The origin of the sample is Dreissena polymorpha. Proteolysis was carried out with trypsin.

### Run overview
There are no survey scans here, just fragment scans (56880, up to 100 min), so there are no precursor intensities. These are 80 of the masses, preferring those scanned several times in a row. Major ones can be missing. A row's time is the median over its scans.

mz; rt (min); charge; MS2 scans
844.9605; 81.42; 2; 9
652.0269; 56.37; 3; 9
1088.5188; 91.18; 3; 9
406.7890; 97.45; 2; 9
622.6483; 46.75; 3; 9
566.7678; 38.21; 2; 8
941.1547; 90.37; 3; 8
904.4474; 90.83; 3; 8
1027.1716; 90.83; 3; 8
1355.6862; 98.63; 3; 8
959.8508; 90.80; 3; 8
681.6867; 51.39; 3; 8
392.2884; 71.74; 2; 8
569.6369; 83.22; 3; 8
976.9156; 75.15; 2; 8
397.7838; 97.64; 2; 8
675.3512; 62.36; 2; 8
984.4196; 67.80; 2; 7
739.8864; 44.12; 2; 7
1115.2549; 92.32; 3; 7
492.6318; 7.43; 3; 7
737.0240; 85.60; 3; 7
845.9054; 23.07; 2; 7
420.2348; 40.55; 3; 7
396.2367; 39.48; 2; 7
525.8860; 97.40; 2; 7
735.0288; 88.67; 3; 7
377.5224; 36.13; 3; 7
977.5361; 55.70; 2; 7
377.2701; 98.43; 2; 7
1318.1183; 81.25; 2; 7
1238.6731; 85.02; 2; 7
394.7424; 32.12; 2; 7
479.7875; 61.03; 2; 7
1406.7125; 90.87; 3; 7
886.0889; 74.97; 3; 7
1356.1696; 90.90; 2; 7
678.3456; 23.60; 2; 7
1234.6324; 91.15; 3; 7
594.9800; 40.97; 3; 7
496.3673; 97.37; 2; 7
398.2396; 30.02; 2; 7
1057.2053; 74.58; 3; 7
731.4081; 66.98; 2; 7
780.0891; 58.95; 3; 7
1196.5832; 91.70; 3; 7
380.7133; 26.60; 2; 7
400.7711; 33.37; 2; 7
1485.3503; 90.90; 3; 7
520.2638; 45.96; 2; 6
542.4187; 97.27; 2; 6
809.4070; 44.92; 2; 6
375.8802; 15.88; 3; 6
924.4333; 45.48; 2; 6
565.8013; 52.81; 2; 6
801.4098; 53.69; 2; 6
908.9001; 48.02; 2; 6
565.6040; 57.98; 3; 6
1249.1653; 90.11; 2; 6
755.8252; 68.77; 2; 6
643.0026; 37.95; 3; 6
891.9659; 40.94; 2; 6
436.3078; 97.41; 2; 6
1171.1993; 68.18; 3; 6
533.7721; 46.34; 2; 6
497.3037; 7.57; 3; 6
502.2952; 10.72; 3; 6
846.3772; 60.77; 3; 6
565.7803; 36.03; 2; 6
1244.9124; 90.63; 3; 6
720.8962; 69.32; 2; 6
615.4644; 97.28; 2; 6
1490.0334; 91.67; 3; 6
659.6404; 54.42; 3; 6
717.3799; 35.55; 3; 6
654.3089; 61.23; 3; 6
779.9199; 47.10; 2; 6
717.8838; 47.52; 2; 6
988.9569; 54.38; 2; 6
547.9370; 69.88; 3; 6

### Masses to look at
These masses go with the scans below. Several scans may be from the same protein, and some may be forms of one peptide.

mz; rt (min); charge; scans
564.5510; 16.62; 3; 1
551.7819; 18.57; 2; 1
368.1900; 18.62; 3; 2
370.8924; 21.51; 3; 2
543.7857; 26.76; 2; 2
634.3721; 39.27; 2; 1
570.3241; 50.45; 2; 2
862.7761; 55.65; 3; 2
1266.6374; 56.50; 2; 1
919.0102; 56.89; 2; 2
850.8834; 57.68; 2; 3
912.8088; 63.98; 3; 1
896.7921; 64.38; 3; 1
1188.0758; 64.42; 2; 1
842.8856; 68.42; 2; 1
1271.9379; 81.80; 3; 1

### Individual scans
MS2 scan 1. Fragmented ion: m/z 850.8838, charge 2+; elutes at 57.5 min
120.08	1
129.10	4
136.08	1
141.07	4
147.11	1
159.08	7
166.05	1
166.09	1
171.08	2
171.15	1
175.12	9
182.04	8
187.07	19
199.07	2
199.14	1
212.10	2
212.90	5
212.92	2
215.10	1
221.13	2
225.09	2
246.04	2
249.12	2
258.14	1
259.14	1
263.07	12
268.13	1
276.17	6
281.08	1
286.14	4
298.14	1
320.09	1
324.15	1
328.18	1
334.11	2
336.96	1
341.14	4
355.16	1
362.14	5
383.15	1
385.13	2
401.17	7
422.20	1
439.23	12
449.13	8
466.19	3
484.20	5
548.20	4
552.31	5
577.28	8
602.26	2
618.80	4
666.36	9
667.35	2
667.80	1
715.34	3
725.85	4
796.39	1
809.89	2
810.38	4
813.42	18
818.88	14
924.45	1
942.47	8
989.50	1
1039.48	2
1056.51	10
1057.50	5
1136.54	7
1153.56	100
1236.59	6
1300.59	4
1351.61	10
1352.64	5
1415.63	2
Peptide candidates:
1) GEVDM[Oxidation]PNEFNIYTR, 0.99
Protein: Uncharacterized protein (DPMN_118122, A0A9D4JN80)
Marked peaks:
  120.08 immonium F
  136.08 immonium Y
  159.08 a2
  175.12 y1
  187.07 b2
  212.10 int. PN
  215.10 int. VD
  258.14 a3
  259.14 y2-NH3
  263.07 int. DM[Oxidation]
  268.13 b3-H2O
  276.17 y2
  286.14 b3
  341.14 int. PNE
  362.14 int. VDM[Oxidation]
  383.15 b4-H2O
  401.17 b4
  422.20 y3-NH3
  439.23 y3
  484.20 b5-CH4SO
  548.20 b5
  552.31 y4
  577.28 y9++
  602.26 int. PNEFN
  666.36 y5
  715.34 int. PNEFNI
  796.39 y6-NH3
  813.42 y6
  818.88 prec-CH4SO++
  924.45 y7-H2O
  942.47 y7
  1039.48 y8-NH3
  1056.51 y8
  1136.54 y9-NH3
  1153.56 y9
  1300.59 y10
  1415.63 y11

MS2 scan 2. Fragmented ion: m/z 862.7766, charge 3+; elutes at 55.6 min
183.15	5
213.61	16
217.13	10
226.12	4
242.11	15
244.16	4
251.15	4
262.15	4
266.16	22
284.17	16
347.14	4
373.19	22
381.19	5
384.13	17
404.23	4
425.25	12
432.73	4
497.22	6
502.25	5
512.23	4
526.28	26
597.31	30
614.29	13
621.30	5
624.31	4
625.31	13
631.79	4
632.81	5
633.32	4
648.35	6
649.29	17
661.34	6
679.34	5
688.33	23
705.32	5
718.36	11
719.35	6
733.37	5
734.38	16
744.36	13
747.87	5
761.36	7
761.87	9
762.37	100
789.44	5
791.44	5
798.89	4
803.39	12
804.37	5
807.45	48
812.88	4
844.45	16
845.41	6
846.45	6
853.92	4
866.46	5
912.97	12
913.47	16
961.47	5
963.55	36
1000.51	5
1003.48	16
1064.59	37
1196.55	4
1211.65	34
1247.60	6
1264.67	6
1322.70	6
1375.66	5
Peptide candidates:
1) HKDMHIPGSPFQFTVGPIAGGGAHK, 0.99
Protein: Uncharacterized protein (DPMN_118122, A0A9D4JN80)
Marked peaks:
  242.11 int. PGS
  251.15 int. HI
  266.16 b2
  284.17 y2
  373.19 int. PFQ
  381.19 b3
  384.13 int. DMH
  404.23 y9++
  432.73 y10++
  497.22 int. DMHI
  502.25 b9++
  512.23 b4
  526.28 y6
  597.31 y7
  614.29 int. PGSPFQ
  621.30 int. PFQFT
  624.31 b11++
  649.29 b5
  661.34 y14-H2O++
  688.33 b12++
  734.38 a6
  744.36 b6-H2O
  761.87 b13++
  762.37 b6
  803.39 b14-H2O++
  807.45 y9
  912.97 y19++
  963.55 y11
  1003.48 b9
  1064.59 y12
  1211.65 y13
  1247.60 b11
  1322.70 y14-NH3
  1375.66 b12

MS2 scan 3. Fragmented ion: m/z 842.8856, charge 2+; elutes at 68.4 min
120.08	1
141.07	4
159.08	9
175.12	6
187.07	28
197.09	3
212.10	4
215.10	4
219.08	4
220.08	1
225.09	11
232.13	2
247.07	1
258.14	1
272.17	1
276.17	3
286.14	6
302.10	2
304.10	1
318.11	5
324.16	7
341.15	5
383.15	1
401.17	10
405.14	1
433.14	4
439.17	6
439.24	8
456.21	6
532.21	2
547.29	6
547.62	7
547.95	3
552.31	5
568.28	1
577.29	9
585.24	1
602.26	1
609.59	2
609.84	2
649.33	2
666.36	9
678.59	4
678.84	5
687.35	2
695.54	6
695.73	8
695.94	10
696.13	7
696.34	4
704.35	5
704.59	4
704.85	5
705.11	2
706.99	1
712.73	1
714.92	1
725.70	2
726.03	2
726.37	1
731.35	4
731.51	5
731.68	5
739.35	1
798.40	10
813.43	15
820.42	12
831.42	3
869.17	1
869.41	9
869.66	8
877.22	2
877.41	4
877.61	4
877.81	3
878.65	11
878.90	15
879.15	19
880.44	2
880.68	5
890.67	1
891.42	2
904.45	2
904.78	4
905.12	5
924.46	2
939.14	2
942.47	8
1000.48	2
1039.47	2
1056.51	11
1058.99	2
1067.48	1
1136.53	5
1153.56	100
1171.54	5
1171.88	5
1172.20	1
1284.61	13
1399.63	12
Against scan 1, this peptide measures about 16.00 Da lighter. Recurring here: scan 1's y2, y4, y5, y6, y7, y8, y9 and y9++. Moved by the same mass: scan 1's b5 to 532.21, y10 to 1284.61, y11 to 1399.63.
Peptide candidates:
1) GEVDMPNEFNIYTR, 0.99
Protein: Uncharacterized protein (DPMN_118122, A0A9D4JN80)
Marked peaks:
  120.08 immonium F
  159.08 a2
  175.12 y1
  187.07 b2
  212.10 int. PN
  215.10 int. VD
  219.08 int. DM-CO
  247.07 int. DM
  258.14 a3
  276.17 y2
  286.14 b3
  341.15 int. PNE
  383.15 b4-H2O
  401.17 b4
  532.21 b5
  552.31 y4
  568.28 y9-H2O++
  577.29 y9++
  602.26 int. PNEFN
  649.33 y5-NH3
  666.36 y5
  813.43 y6
  924.46 y7-H2O
  942.47 y7
  1039.47 y8-NH3
  1056.51 y8
  1136.53 y9-NH3
  1153.56 y9
  1284.61 y10
  1399.63 y11

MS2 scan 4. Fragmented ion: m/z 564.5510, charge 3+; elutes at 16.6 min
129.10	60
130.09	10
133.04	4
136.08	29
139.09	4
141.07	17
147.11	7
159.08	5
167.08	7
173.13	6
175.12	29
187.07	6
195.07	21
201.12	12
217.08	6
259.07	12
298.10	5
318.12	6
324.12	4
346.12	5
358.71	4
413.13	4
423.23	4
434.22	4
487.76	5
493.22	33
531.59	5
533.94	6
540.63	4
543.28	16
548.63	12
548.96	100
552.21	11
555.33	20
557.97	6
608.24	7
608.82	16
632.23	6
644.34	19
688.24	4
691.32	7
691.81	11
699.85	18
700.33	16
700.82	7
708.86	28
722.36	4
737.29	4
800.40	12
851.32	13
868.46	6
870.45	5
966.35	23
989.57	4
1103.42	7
Peptide candidates:
1) ADIEC[Carbamidomethyl]HDNEDGTC[Carbamidomethyl]R, 0.99
Protein: Uncharacterized protein (DPMN_118122, A0A9D4JN80)
Marked peaks:
  133.04 immonium C(cam)
  159.08 a2
  175.12 y1
  187.07 b2
  318.12 y2-NH3
  413.13 int. C[Carbamidomethyl]HD
  493.22 y4
  552.21 y9++
  608.24 y5
  632.23 y10++
  688.24 y11-NH3++
  737.29 y6
  851.32 y7
  966.35 y8
  1103.42 y9

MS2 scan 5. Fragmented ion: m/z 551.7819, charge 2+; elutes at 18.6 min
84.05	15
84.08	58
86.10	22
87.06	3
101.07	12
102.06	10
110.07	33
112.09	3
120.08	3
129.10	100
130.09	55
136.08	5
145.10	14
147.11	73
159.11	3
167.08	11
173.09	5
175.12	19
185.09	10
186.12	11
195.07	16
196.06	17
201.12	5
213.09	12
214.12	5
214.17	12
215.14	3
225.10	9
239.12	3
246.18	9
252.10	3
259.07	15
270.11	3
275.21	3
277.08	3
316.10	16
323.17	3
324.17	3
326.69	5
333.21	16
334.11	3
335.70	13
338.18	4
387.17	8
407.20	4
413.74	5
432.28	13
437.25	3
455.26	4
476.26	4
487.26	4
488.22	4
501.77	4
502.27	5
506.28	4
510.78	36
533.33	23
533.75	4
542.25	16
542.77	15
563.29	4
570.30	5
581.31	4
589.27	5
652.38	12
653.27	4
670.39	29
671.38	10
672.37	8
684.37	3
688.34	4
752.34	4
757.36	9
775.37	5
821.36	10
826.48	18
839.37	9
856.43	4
Peptide candidates:
1) EM[Oxidation]GVHTVSVK, 0.99
Protein: Uncharacterized protein (DPMN_118122, A0A9D4JN80)
Marked peaks:
  84.05 immonium E-H2O
  84.08 immonium K-NH3
  102.06 a1
  110.07 immonium H
  129.10 y1-H2O
  130.09 y1-NH3
  147.11 y1
  201.12 int. TV
  213.09 b2-CH4SO
  239.12 int. HT
  246.18 y2
  259.07 b2-H2O
  270.11 b3-CH4SO
  277.08 b2
  316.10 b3-H2O
  326.69 y6-H2O++
  333.21 y3
  334.11 b3
  335.70 y6++
  338.18 int. VHT
  413.74 y8++
  432.28 y4
  487.26 y9++
  533.33 y5
  542.77 prec-H2O++
  652.38 y6-H2O
  653.27 b6-H2O
  670.39 y6
  752.34 b7-H2O
  826.48 y8
  839.37 b8-H2O

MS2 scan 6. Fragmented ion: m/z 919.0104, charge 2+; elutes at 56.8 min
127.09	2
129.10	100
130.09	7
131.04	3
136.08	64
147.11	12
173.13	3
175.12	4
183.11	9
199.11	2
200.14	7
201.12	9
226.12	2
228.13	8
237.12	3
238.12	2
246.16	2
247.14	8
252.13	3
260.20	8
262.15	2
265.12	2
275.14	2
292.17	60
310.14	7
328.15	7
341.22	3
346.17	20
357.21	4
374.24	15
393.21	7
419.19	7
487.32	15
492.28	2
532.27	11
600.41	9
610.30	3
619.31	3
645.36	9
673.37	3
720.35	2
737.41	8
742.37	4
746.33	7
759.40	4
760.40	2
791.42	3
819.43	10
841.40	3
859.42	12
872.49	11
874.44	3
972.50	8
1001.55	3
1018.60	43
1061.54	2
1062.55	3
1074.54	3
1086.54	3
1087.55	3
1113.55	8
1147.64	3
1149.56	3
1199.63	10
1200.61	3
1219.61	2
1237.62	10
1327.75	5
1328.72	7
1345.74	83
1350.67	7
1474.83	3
Peptide candidates:
1) VTYKPTEPGTYIINIK, 0.99
Protein: Uncharacterized protein (DPMN_118122, A0A9D4JN80)
Marked peaks:
  129.10 y1-H2O
  130.09 y1-NH3
  136.08 immonium Y
  147.11 y1
  173.13 a2
  183.11 b2-H2O
  199.11 int. PT
  200.14 int. IN-CO
  201.12 b2
  228.13 int. IN
  237.12 int. TY-CO
  260.20 y2
  265.12 int. TY
  292.17 int. YK
  310.14 int. PTE-H2O
  328.15 int. PTE
  341.22 int. IIN
  346.17 b3-H2O
  357.21 y3-NH3
  374.24 y3
  393.21 int. TYK
  419.19 int. PGTY
  487.32 y4
  492.28 b4
  532.27 int. PGTYI
  600.41 y5
  610.30 b11-H2O++
  619.31 b11++
  645.36 int. PGTYII
  673.37 y12++
  737.41 y13++
  819.43 b7
  1001.55 y9-NH3
  1018.60 y9
  1074.54 b10
  1147.64 y10
  1219.61 b11-H2O
  1237.62 b11
  1327.75 y12-H2O
  1328.72 y12-NH3
  1345.74 y12
  1350.67 b12

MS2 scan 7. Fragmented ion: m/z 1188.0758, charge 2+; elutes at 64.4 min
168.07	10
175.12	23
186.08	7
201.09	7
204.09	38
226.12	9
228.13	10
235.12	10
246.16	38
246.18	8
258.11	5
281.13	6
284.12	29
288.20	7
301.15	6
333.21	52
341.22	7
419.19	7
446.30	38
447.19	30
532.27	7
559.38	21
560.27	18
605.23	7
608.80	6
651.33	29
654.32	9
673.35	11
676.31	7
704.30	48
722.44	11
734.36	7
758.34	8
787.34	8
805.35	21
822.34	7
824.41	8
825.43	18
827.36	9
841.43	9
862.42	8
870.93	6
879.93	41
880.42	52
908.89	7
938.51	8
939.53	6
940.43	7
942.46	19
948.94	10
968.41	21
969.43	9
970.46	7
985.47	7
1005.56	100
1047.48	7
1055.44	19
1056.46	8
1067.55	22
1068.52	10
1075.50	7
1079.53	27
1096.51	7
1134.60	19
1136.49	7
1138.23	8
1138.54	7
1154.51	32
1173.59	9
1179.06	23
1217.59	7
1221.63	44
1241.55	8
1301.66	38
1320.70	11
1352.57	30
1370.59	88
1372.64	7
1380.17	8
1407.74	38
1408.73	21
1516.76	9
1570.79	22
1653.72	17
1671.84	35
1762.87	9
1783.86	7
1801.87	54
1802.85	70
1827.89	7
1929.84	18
Peptide candidates:
1) KDGSC[Carbamidomethyl]GVTYSVSEPGEYLISVK, 0.99
Protein: Uncharacterized protein (DPMN_118122, A0A9D4JN80)
Marked peaks:
  226.12 b2-H2O
  246.18 y2
  284.12 b3-NH3
  301.15 b3
  333.21 y3
  446.30 y4
  447.19 int. PGEY
  559.38 y5
  560.27 int. PGEYL
  605.23 b6
  673.35 int. PGEYLI
  704.30 b7
  722.44 y6
  787.34 b8-H2O
  805.35 b8
  827.36 b16++
  908.89 b17++
  968.41 b9
  985.47 y18-H2O++
  1005.56 y9
  1055.44 b10
  1056.46 b20-H2O++
  1134.60 y10
  1136.49 b11-H2O
  1154.51 b11
  1179.06 prec-H2O++
  1221.63 y11
  1241.55 b12
  1320.70 y12
  1352.57 b13-H2O
  1370.59 b13
  1407.74 y13
  1570.79 y14
  1653.72 b16
  1671.84 y15
  1929.84 b18

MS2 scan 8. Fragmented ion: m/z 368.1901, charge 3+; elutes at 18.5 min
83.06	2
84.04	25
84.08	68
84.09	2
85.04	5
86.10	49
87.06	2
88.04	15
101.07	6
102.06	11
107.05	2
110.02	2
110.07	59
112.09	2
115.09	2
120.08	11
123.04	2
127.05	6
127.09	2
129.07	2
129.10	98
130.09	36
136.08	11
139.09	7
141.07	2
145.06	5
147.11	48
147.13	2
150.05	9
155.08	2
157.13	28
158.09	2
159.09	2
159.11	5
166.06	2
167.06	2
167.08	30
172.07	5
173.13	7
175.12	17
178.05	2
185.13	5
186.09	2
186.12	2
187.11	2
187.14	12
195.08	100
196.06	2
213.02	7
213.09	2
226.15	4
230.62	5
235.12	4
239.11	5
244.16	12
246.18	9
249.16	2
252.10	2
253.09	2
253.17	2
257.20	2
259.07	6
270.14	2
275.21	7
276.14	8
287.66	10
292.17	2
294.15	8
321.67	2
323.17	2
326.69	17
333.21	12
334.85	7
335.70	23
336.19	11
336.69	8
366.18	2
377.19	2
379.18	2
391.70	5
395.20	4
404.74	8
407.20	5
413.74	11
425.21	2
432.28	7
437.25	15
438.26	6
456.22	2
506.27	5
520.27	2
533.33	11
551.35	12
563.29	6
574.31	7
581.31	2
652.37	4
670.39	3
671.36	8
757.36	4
The same neutral mass as scan 5, at another charge and at about the same time. The peaks in common include that scan's y1, y2, y3, y4, y5, y6, y6++ and y8++.
Peptide candidates:
1) EM[Oxidation]GVHTVSVK, 0.99
Protein: Uncharacterized protein (DPMN_118122, A0A9D4JN80)
Marked peaks:
  84.04 immonium E-H2O
  84.08 immonium K-NH3
  102.06 a1
  110.07 immonium H
  129.10 y1-H2O
  130.09 y1-NH3
  147.11 y1
  213.09 b2-CH4SO
  246.18 y2
  259.07 b2-H2O
  294.15 int. GVH
  326.69 y6-H2O++
  333.21 y3
  335.70 y6++
  395.20 int. GVHT
  404.74 y8-H2O++
  413.74 y8++
  425.21 int. HTVS
  432.28 y4
  437.25 int. VHTV
  533.33 y5
  652.37 y6-H2O
  670.39 y6

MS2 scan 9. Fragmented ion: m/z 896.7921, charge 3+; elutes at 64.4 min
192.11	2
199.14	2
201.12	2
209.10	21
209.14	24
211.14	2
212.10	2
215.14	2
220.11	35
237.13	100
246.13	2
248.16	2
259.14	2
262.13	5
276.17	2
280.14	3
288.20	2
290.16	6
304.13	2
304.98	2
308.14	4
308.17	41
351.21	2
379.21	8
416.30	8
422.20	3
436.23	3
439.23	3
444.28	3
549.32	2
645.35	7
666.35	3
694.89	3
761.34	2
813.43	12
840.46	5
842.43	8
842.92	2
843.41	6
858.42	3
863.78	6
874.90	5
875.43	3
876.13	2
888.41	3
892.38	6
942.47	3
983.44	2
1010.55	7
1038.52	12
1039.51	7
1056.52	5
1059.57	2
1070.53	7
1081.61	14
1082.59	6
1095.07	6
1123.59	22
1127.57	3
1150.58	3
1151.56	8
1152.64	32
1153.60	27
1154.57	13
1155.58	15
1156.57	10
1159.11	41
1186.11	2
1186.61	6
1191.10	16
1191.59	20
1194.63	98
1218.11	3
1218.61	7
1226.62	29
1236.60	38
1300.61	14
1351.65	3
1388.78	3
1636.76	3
Against scan 1, this peptide measures about 987.60 Da heavier. Recurring here: scan 1's y2, y3, y5, y6, y7, y8 and y10. Shifted by that mass: that scan's b4 to 1388.78 (b14 here).
Peptide candidates:
1) VHAAGLGLIRGEVDM[Oxidation]PNEFNIYTR, 0.98
Protein: Uncharacterized protein (DPMN_118122, A0A9D4JN80)
Marked peaks:
  209.14 a2
  237.13 b2
  259.14 y2-NH3
  276.17 y2
  280.14 int. HAA
  290.16 b3-H2O
  308.17 b3
  351.21 b8-H2O++
  379.21 b4
  422.20 y3-NH3
  436.23 b5
  439.23 y3
  549.32 b6
  666.35 y5
  694.89 b14++
  813.43 y6
  942.47 y7
  1038.52 y18-CH4SO++
  1056.52 y8
  1070.53 y18++
  1123.59 y20-CH4SO++
  1155.58 y20++
  1159.11 y21-CH4SO++
  1191.10 y21++
  1194.63 y22-CH4SO++
  1218.11 y22-NH3++
  1218.61 y22-NH3++ iso1
  1226.62 y22++
  1236.60 y10-CH4SO
  1300.61 y10
  1388.78 b14
  1636.76 y14-CH4SO

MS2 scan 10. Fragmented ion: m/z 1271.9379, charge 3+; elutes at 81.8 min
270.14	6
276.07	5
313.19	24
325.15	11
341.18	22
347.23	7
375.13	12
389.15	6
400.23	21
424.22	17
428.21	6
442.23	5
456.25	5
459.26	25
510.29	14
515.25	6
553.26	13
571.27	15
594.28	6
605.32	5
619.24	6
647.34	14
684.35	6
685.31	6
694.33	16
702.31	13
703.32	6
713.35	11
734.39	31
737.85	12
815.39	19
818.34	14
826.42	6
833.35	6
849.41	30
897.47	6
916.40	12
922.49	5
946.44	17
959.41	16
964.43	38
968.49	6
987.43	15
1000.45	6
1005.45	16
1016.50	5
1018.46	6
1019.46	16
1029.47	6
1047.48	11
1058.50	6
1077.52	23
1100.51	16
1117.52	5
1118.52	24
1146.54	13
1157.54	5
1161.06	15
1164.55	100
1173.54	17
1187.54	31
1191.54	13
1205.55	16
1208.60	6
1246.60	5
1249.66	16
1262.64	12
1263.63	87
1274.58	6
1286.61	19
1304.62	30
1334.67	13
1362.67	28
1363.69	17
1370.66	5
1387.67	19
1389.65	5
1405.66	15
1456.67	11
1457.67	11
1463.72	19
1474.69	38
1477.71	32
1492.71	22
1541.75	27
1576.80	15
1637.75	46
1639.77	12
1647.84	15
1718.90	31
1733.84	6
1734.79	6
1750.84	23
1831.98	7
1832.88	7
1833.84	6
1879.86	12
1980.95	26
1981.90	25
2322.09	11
Peptide candidates:
1) IPGTSPFDMTASVTSPSGVTELC[Carbamidomethyl]DVVSLDDSHYSIK with an M+1 precursor, 0.95
Protein: Uncharacterized protein (DPMN_118122, A0A9D4JN80)
Marked peaks:
  276.07 int. C[Carbamidomethyl]D
  341.18 int. PSGV
  347.23 y3
  375.13 int. C[Carbamidomethyl]DV
  389.15 int. LC[Carbamidomethyl]D
  442.23 int. PSGVT
  456.25 b5
  510.29 y4
  571.27 int. PSGVTE
  647.34 y5
  734.39 y6
  815.39 b8
  849.41 y7
  946.44 b9
  964.43 y8
  1029.47 b10-H2O
  1047.48 b10
  1077.52 y9
  1100.51 b11-H2O
  1118.52 b11
  1146.54 y10-H2O
  1161.06 y21++
  1164.55 y10
  1187.54 b12-H2O
  1205.55 b12
  1246.60 y11-NH3
  1263.63 y11
  1286.61 b13-H2O
  1304.62 b13
  1362.67 y12
  1387.67 b14-H2O
  1405.66 b14
  1474.69 b15-H2O
  1477.71 y13
  1492.71 b15
  1637.75 y14
  1750.84 y15
  1832.88 b19
  1833.84 b35++
  1879.86 y16
  1980.95 y17

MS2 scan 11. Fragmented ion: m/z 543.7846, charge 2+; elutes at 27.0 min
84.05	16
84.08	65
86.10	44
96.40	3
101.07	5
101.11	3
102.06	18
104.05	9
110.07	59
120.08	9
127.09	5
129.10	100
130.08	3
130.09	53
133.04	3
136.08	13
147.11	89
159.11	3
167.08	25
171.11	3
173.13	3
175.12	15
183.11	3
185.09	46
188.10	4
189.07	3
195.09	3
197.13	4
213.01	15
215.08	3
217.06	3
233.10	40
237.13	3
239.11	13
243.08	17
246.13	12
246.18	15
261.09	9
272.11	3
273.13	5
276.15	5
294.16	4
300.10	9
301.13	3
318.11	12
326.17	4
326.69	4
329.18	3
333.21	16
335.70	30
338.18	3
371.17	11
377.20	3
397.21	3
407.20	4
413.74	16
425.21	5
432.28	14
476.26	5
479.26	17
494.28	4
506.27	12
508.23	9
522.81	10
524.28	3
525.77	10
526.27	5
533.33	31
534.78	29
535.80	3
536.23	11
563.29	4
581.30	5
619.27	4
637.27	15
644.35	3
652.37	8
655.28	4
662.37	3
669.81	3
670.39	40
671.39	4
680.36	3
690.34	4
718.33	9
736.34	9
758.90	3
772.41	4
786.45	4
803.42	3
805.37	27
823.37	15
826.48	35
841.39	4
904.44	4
Relative to scan 8, this peptide measures about 15.99 Da lighter. The peaks in common include that scan's y1, y2, y3, y4, y5, y6, y6++ and y8++.
Peptide candidates:
1) EMGVHTVSVK, 0.99
Protein: Uncharacterized protein (DPMN_118122, A0A9D4JN80)
Marked peaks:
  84.05 immonium E-H2O
  84.08 immonium K-NH3
  101.11 immonium K
  102.06 a1
  104.05 immonium M
  110.07 immonium H
  129.10 y1-H2O
  130.09 y1-NH3
  147.11 y1
  189.07 int. MG
  233.10 a2
  237.13 int. VH
  239.11 int. HT
  243.08 b2-H2O
  246.18 y2
  261.09 b2
  294.16 int. GVH
  300.10 b3-H2O
  318.11 b3
  326.69 y6-H2O++
  333.21 y3
  335.70 y6++
  338.18 int. VHT
  413.74 y8++
  425.21 int. HTVS
  432.28 y4
  479.26 y9++
  533.33 y5
  534.78 prec-H2O++
  536.23 b5-H2O
  637.27 b6-H2O
  652.37 y6-H2O
  655.28 b6
  670.39 y6
  736.34 b7-H2O
  823.37 b8-H2O
  826.48 y8
  841.39 b8

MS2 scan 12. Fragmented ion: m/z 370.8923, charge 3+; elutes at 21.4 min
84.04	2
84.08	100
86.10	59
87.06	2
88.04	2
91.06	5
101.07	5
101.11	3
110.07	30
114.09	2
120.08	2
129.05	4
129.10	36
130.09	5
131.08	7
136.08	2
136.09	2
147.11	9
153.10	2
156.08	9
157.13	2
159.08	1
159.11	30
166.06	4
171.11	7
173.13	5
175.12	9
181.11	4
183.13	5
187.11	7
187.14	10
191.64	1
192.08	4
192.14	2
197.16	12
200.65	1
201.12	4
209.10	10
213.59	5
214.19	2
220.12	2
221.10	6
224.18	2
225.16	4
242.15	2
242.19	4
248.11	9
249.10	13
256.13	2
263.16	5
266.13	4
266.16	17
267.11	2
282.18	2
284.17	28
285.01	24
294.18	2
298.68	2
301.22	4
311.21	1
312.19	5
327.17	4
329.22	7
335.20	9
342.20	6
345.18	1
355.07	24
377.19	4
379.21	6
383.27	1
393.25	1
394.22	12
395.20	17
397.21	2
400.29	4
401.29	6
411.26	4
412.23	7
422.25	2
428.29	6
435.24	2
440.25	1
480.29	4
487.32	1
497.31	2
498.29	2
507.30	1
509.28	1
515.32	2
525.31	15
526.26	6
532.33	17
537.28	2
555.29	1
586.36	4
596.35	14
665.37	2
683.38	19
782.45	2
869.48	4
Peptide candidates:
1) KISVSALQHK, 0.99
Protein: Uncharacterized protein (DPMN_118122, A0A9D4JN80)
Marked peaks:
  84.04 immonium Q-NH3
  84.08 immonium K-NH3
  86.10 immonium L/I
  101.07 immonium Q
  101.11 a1
  110.07 immonium H
  129.10 y1-H2O
  130.09 y1-NH3
  147.11 y1
  214.19 a2
  224.18 b2-H2O
  225.16 b2-NH3
  242.19 b2
  263.16 y4++
  266.16 y2-H2O
  284.17 y2
  298.68 y5++
  301.22 a3
  311.21 b3-H2O
  312.19 b3-NH3
  329.22 b3
  342.20 y6++
  345.18 int. SVSA
  379.21 int. LQH
  394.22 y3-H2O
  395.20 y3-NH3
  400.29 a4
  411.26 b4-NH3
  412.23 y3
  428.29 b4
  435.24 y8++
  487.32 a5
  497.31 b5-H2O
  498.29 b5-NH3
  507.30 y4-H2O
  515.32 b5
  525.31 y4
  586.36 b6
  596.35 y5
  665.37 y6-H2O
  683.38 y6
  782.45 y7
  869.48 y8

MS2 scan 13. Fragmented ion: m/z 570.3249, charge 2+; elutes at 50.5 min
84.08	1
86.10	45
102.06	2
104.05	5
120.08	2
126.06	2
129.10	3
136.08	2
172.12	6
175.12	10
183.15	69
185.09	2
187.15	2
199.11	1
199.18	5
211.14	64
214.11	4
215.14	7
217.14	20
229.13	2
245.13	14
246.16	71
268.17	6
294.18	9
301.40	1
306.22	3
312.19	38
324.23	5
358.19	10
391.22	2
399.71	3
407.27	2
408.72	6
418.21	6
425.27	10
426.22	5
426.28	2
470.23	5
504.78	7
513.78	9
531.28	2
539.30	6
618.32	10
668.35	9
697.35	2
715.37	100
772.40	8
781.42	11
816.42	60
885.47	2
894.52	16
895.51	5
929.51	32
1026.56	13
Peptide candidates:
1) IPITPSIGDAR, 0.99
Protein: Uncharacterized protein (DPMN_118122, A0A9D4JN80)
Marked peaks:
  86.10 immonium L/I
  175.12 y1
  183.15 a2
  185.09 int. PS
  187.15 int. IT-CO
  199.11 int. TP
  211.14 b2
  215.14 int. IT
  229.13 y2-NH3
  246.16 y2
  294.18 int. PIT-H2O
  306.22 b3-H2O
  312.19 int. PIT
  324.23 b3
  358.19 y7++
  399.71 y8-H2O++
  407.27 b4-H2O
  408.72 y8++
  418.21 y4
  425.27 b4
  470.23 int. PSIGD
  504.78 y10-H2O++
  513.78 y10++
  531.28 y5
  618.32 y6
  697.35 y7-H2O
  715.37 y7
  816.42 y8
  929.51 y9
  1026.56 y10

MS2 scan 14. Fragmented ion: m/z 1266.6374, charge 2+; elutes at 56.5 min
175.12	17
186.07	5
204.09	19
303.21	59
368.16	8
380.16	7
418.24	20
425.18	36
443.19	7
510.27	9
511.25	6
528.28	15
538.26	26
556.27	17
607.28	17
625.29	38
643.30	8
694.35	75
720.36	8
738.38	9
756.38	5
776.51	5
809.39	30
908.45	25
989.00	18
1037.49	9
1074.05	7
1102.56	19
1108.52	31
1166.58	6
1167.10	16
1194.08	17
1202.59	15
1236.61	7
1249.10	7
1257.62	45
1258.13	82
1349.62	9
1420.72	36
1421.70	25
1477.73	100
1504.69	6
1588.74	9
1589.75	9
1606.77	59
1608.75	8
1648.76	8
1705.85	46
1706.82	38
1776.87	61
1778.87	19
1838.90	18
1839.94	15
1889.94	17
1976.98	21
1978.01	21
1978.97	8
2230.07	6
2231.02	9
Peptide candidates:
1) EAGAGGLSIAVEGPSKAEVDFEDRK, 0.99
Protein: Uncharacterized protein (DPMN_118122, A0A9D4JN80)
Marked peaks:
  303.21 y2
  368.16 b5-H2O
  418.24 y3
  425.18 b6-H2O
  443.19 b6
  528.28 a7
  538.26 b7-H2O
  556.27 b7
  625.29 b8-H2O
  643.30 b8
  694.35 y5
  738.38 b9-H2O
  756.38 b9
  809.39 y6
  908.45 y7
  989.00 y18++
  1037.49 y8
  1074.05 y20++
  1102.56 y21++
  1108.52 y9
  1166.58 y23++
  1236.61 y10
  1257.62 prec-H2O++
  1258.13 prec-NH3++
  1420.72 y12
  1477.73 y13
  1588.74 y14-H2O
  1589.75 y14-NH3
  1606.77 y14
  1705.85 y15
  1776.87 y16
  1838.90 b20
  1889.94 y17
  1976.98 y18
  2230.07 b23

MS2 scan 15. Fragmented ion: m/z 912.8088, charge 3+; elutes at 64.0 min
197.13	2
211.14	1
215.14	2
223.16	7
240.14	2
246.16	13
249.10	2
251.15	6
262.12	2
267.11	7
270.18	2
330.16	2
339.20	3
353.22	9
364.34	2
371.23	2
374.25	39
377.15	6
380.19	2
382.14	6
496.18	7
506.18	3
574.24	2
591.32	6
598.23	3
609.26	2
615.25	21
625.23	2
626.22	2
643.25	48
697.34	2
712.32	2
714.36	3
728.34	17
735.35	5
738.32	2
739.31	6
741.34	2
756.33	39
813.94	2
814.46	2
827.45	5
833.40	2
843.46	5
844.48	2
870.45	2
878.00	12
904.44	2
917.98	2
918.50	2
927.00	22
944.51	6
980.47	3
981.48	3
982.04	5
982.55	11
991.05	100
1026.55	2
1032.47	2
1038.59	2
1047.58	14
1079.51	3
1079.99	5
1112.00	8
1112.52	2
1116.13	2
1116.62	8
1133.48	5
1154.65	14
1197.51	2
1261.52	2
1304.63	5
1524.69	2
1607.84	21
Peptide candidates:
1) FNDEHIPESPFRIPITPSIGDARK, 0.90
Protein: Uncharacterized protein (DPMN_118122, A0A9D4JN80)
Marked peaks:
  197.13 int. IT-H2O
  211.14 int. IP
  215.14 int. IT
  223.16 int. HI-CO
  249.10 int. EH-H2O
  251.15 int. HI
  262.12 b2
  267.11 int. EH
  374.25 y3
  377.15 b3
  380.19 int. EHI
  382.14 int. DEH
  496.18 int. NDEH
  506.18 b4
  615.25 a5
  625.23 b5-H2O
  626.22 b5-NH3
  643.25 b5
  714.36 int. PESPFR
  728.34 a6
  735.35 b12++
  738.32 b6-H2O
  739.31 b6-NH3
  756.33 b6
  843.46 y8
  878.00 y16++
  944.51 y9
  982.04 y18-H2O++
  982.55 y18-H2O++ iso1
  991.05 y18++
  1038.59 y19-H2O++
  1047.58 y19++
  1116.13 y20++
  1154.65 y11

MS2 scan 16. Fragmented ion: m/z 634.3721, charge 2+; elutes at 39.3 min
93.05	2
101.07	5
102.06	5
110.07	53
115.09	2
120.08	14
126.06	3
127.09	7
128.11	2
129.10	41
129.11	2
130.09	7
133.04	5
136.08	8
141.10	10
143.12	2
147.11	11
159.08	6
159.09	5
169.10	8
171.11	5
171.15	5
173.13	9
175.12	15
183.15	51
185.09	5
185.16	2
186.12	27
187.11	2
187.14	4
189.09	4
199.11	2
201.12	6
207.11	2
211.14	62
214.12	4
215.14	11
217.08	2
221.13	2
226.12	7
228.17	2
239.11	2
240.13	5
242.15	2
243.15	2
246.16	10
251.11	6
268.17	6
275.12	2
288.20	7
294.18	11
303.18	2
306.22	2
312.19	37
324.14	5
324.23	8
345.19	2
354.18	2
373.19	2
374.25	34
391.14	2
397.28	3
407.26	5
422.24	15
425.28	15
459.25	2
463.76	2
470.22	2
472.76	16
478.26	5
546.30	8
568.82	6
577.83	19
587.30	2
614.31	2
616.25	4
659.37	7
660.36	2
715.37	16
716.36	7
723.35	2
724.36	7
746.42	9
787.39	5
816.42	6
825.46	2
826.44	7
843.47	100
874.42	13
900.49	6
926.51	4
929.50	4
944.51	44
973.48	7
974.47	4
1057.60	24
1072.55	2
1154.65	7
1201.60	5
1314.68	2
Compared with scan 13, the neutral mass is about 128.09 Da heavier. Recurring here: that scan's b2, b3 and b4. Shifted by that mass, divided by the ion's charge: that scan's y2 to 374.25 (y3 here), y4 to 546.30 (y5 here), y6 to 746.42 (y7 here), y7 to 843.47 (y8 here), y7++ to 422.24 (y8++ here).
Peptide candidates:
1) IPITPSIGDARK, 0.99
Protein: Uncharacterized protein (DPMN_118122, A0A9D4JN80)
Marked peaks:
  129.10 y1-H2O
  129.11 immonium R
  130.09 y1-NH3
  143.12 int. IG-CO
  147.11 y1
  171.11 int. IG
  173.13 int. SI-CO
  183.15 a2
  185.09 int. PS
  187.14 int. IT-CO
  199.11 int. TP
  201.12 int. SI
  211.14 b2
  215.14 int. IT
  294.18 int. PIT-H2O
  306.22 b3-H2O
  312.19 int. PIT
  324.23 b3
  374.25 y3
  397.28 a4
  407.26 b4-H2O
  422.24 y8++
  425.28 b4
  463.76 y9-H2O++
  470.22 int. PSIGD
  472.76 y9++
  546.30 y5
  568.82 y11-H2O++
  577.83 y11++
  746.42 y7
  825.46 y8-H2O
  826.44 y8-NH3
  843.47 y8
  926.51 y9-H2O
  944.51 y9
  1057.60 y10
  1154.65 y11
Probably mixed in: NVEGGKIEVVSAEQHFR, charge 3, m/z 633.66; its peaks: y1 175.12, b2 214.12, y3 459.25, y4 587.30, y6 787.39, y7 874.42, y8 973.48, y9 1072.55, y10 1201.60, y11 1314.68

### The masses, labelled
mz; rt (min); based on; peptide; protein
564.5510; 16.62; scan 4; ADIEC[Carbamidomethyl]HDNEDGTC[Carbamidomethyl]R; Uncharacterized protein (A0A9D4JN80)
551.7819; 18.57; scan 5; EM[Oxidation]GVHTVSVK; Uncharacterized protein (A0A9D4JN80)
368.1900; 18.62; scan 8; EM[Oxidation]GVHTVSVK; Uncharacterized protein (A0A9D4JN80)
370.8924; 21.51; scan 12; KISVSALQHK; Uncharacterized protein (A0A9D4JN80)
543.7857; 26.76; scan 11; EMGVHTVSVK; Uncharacterized protein (A0A9D4JN80)
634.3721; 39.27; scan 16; IPITPSIGDARK; Uncharacterized protein (A0A9D4JN80)
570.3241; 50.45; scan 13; IPITPSIGDAR; Uncharacterized protein (A0A9D4JN80)
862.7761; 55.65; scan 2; HKDMHIPGSPFQFTVGPIAGGGAHK; Uncharacterized protein (A0A9D4JN80)
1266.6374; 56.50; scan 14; EAGAGGLSIAVEGPSKAEVDFEDRK; Uncharacterized protein (A0A9D4JN80)
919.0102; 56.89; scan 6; VTYKPTEPGTYIINIK; Uncharacterized protein (A0A9D4JN80)
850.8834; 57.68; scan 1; GEVDM[Oxidation]PNEFNIYTR; Uncharacterized protein (A0A9D4JN80)
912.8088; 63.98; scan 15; FNDEHIPESPFRIPITPSIGDARK; Uncharacterized protein (A0A9D4JN80)
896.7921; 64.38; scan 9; VHAAGLGLIRGEVDM[Oxidation]PNEFNIYTR; Uncharacterized protein (A0A9D4JN80)
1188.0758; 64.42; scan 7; KDGSC[Carbamidomethyl]GVTYSVSEPGEYLISVK; Uncharacterized protein (A0A9D4JN80)
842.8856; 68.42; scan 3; GEVDMPNEFNIYTR; Uncharacterized protein (A0A9D4JN80)
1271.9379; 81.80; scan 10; IPGTSPFDMTASVTSPSGVTELC[Carbamidomethyl]DVVSLDDSHYSIK with an M+1 precursor; Uncharacterized protein (A0A9D4JN80)

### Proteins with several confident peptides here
- Scans 1, 2, 3, 4, 5, 6, 7, 8, 9, 10, 11, 12, 13, 14, 15 and 16: 13 peptides of Uncharacterized protein (DPMN_118122, A0A9D4JN80). These scans cover residues 3283-3312, 3361-3396 and 3401-3538 of its 3838 residues.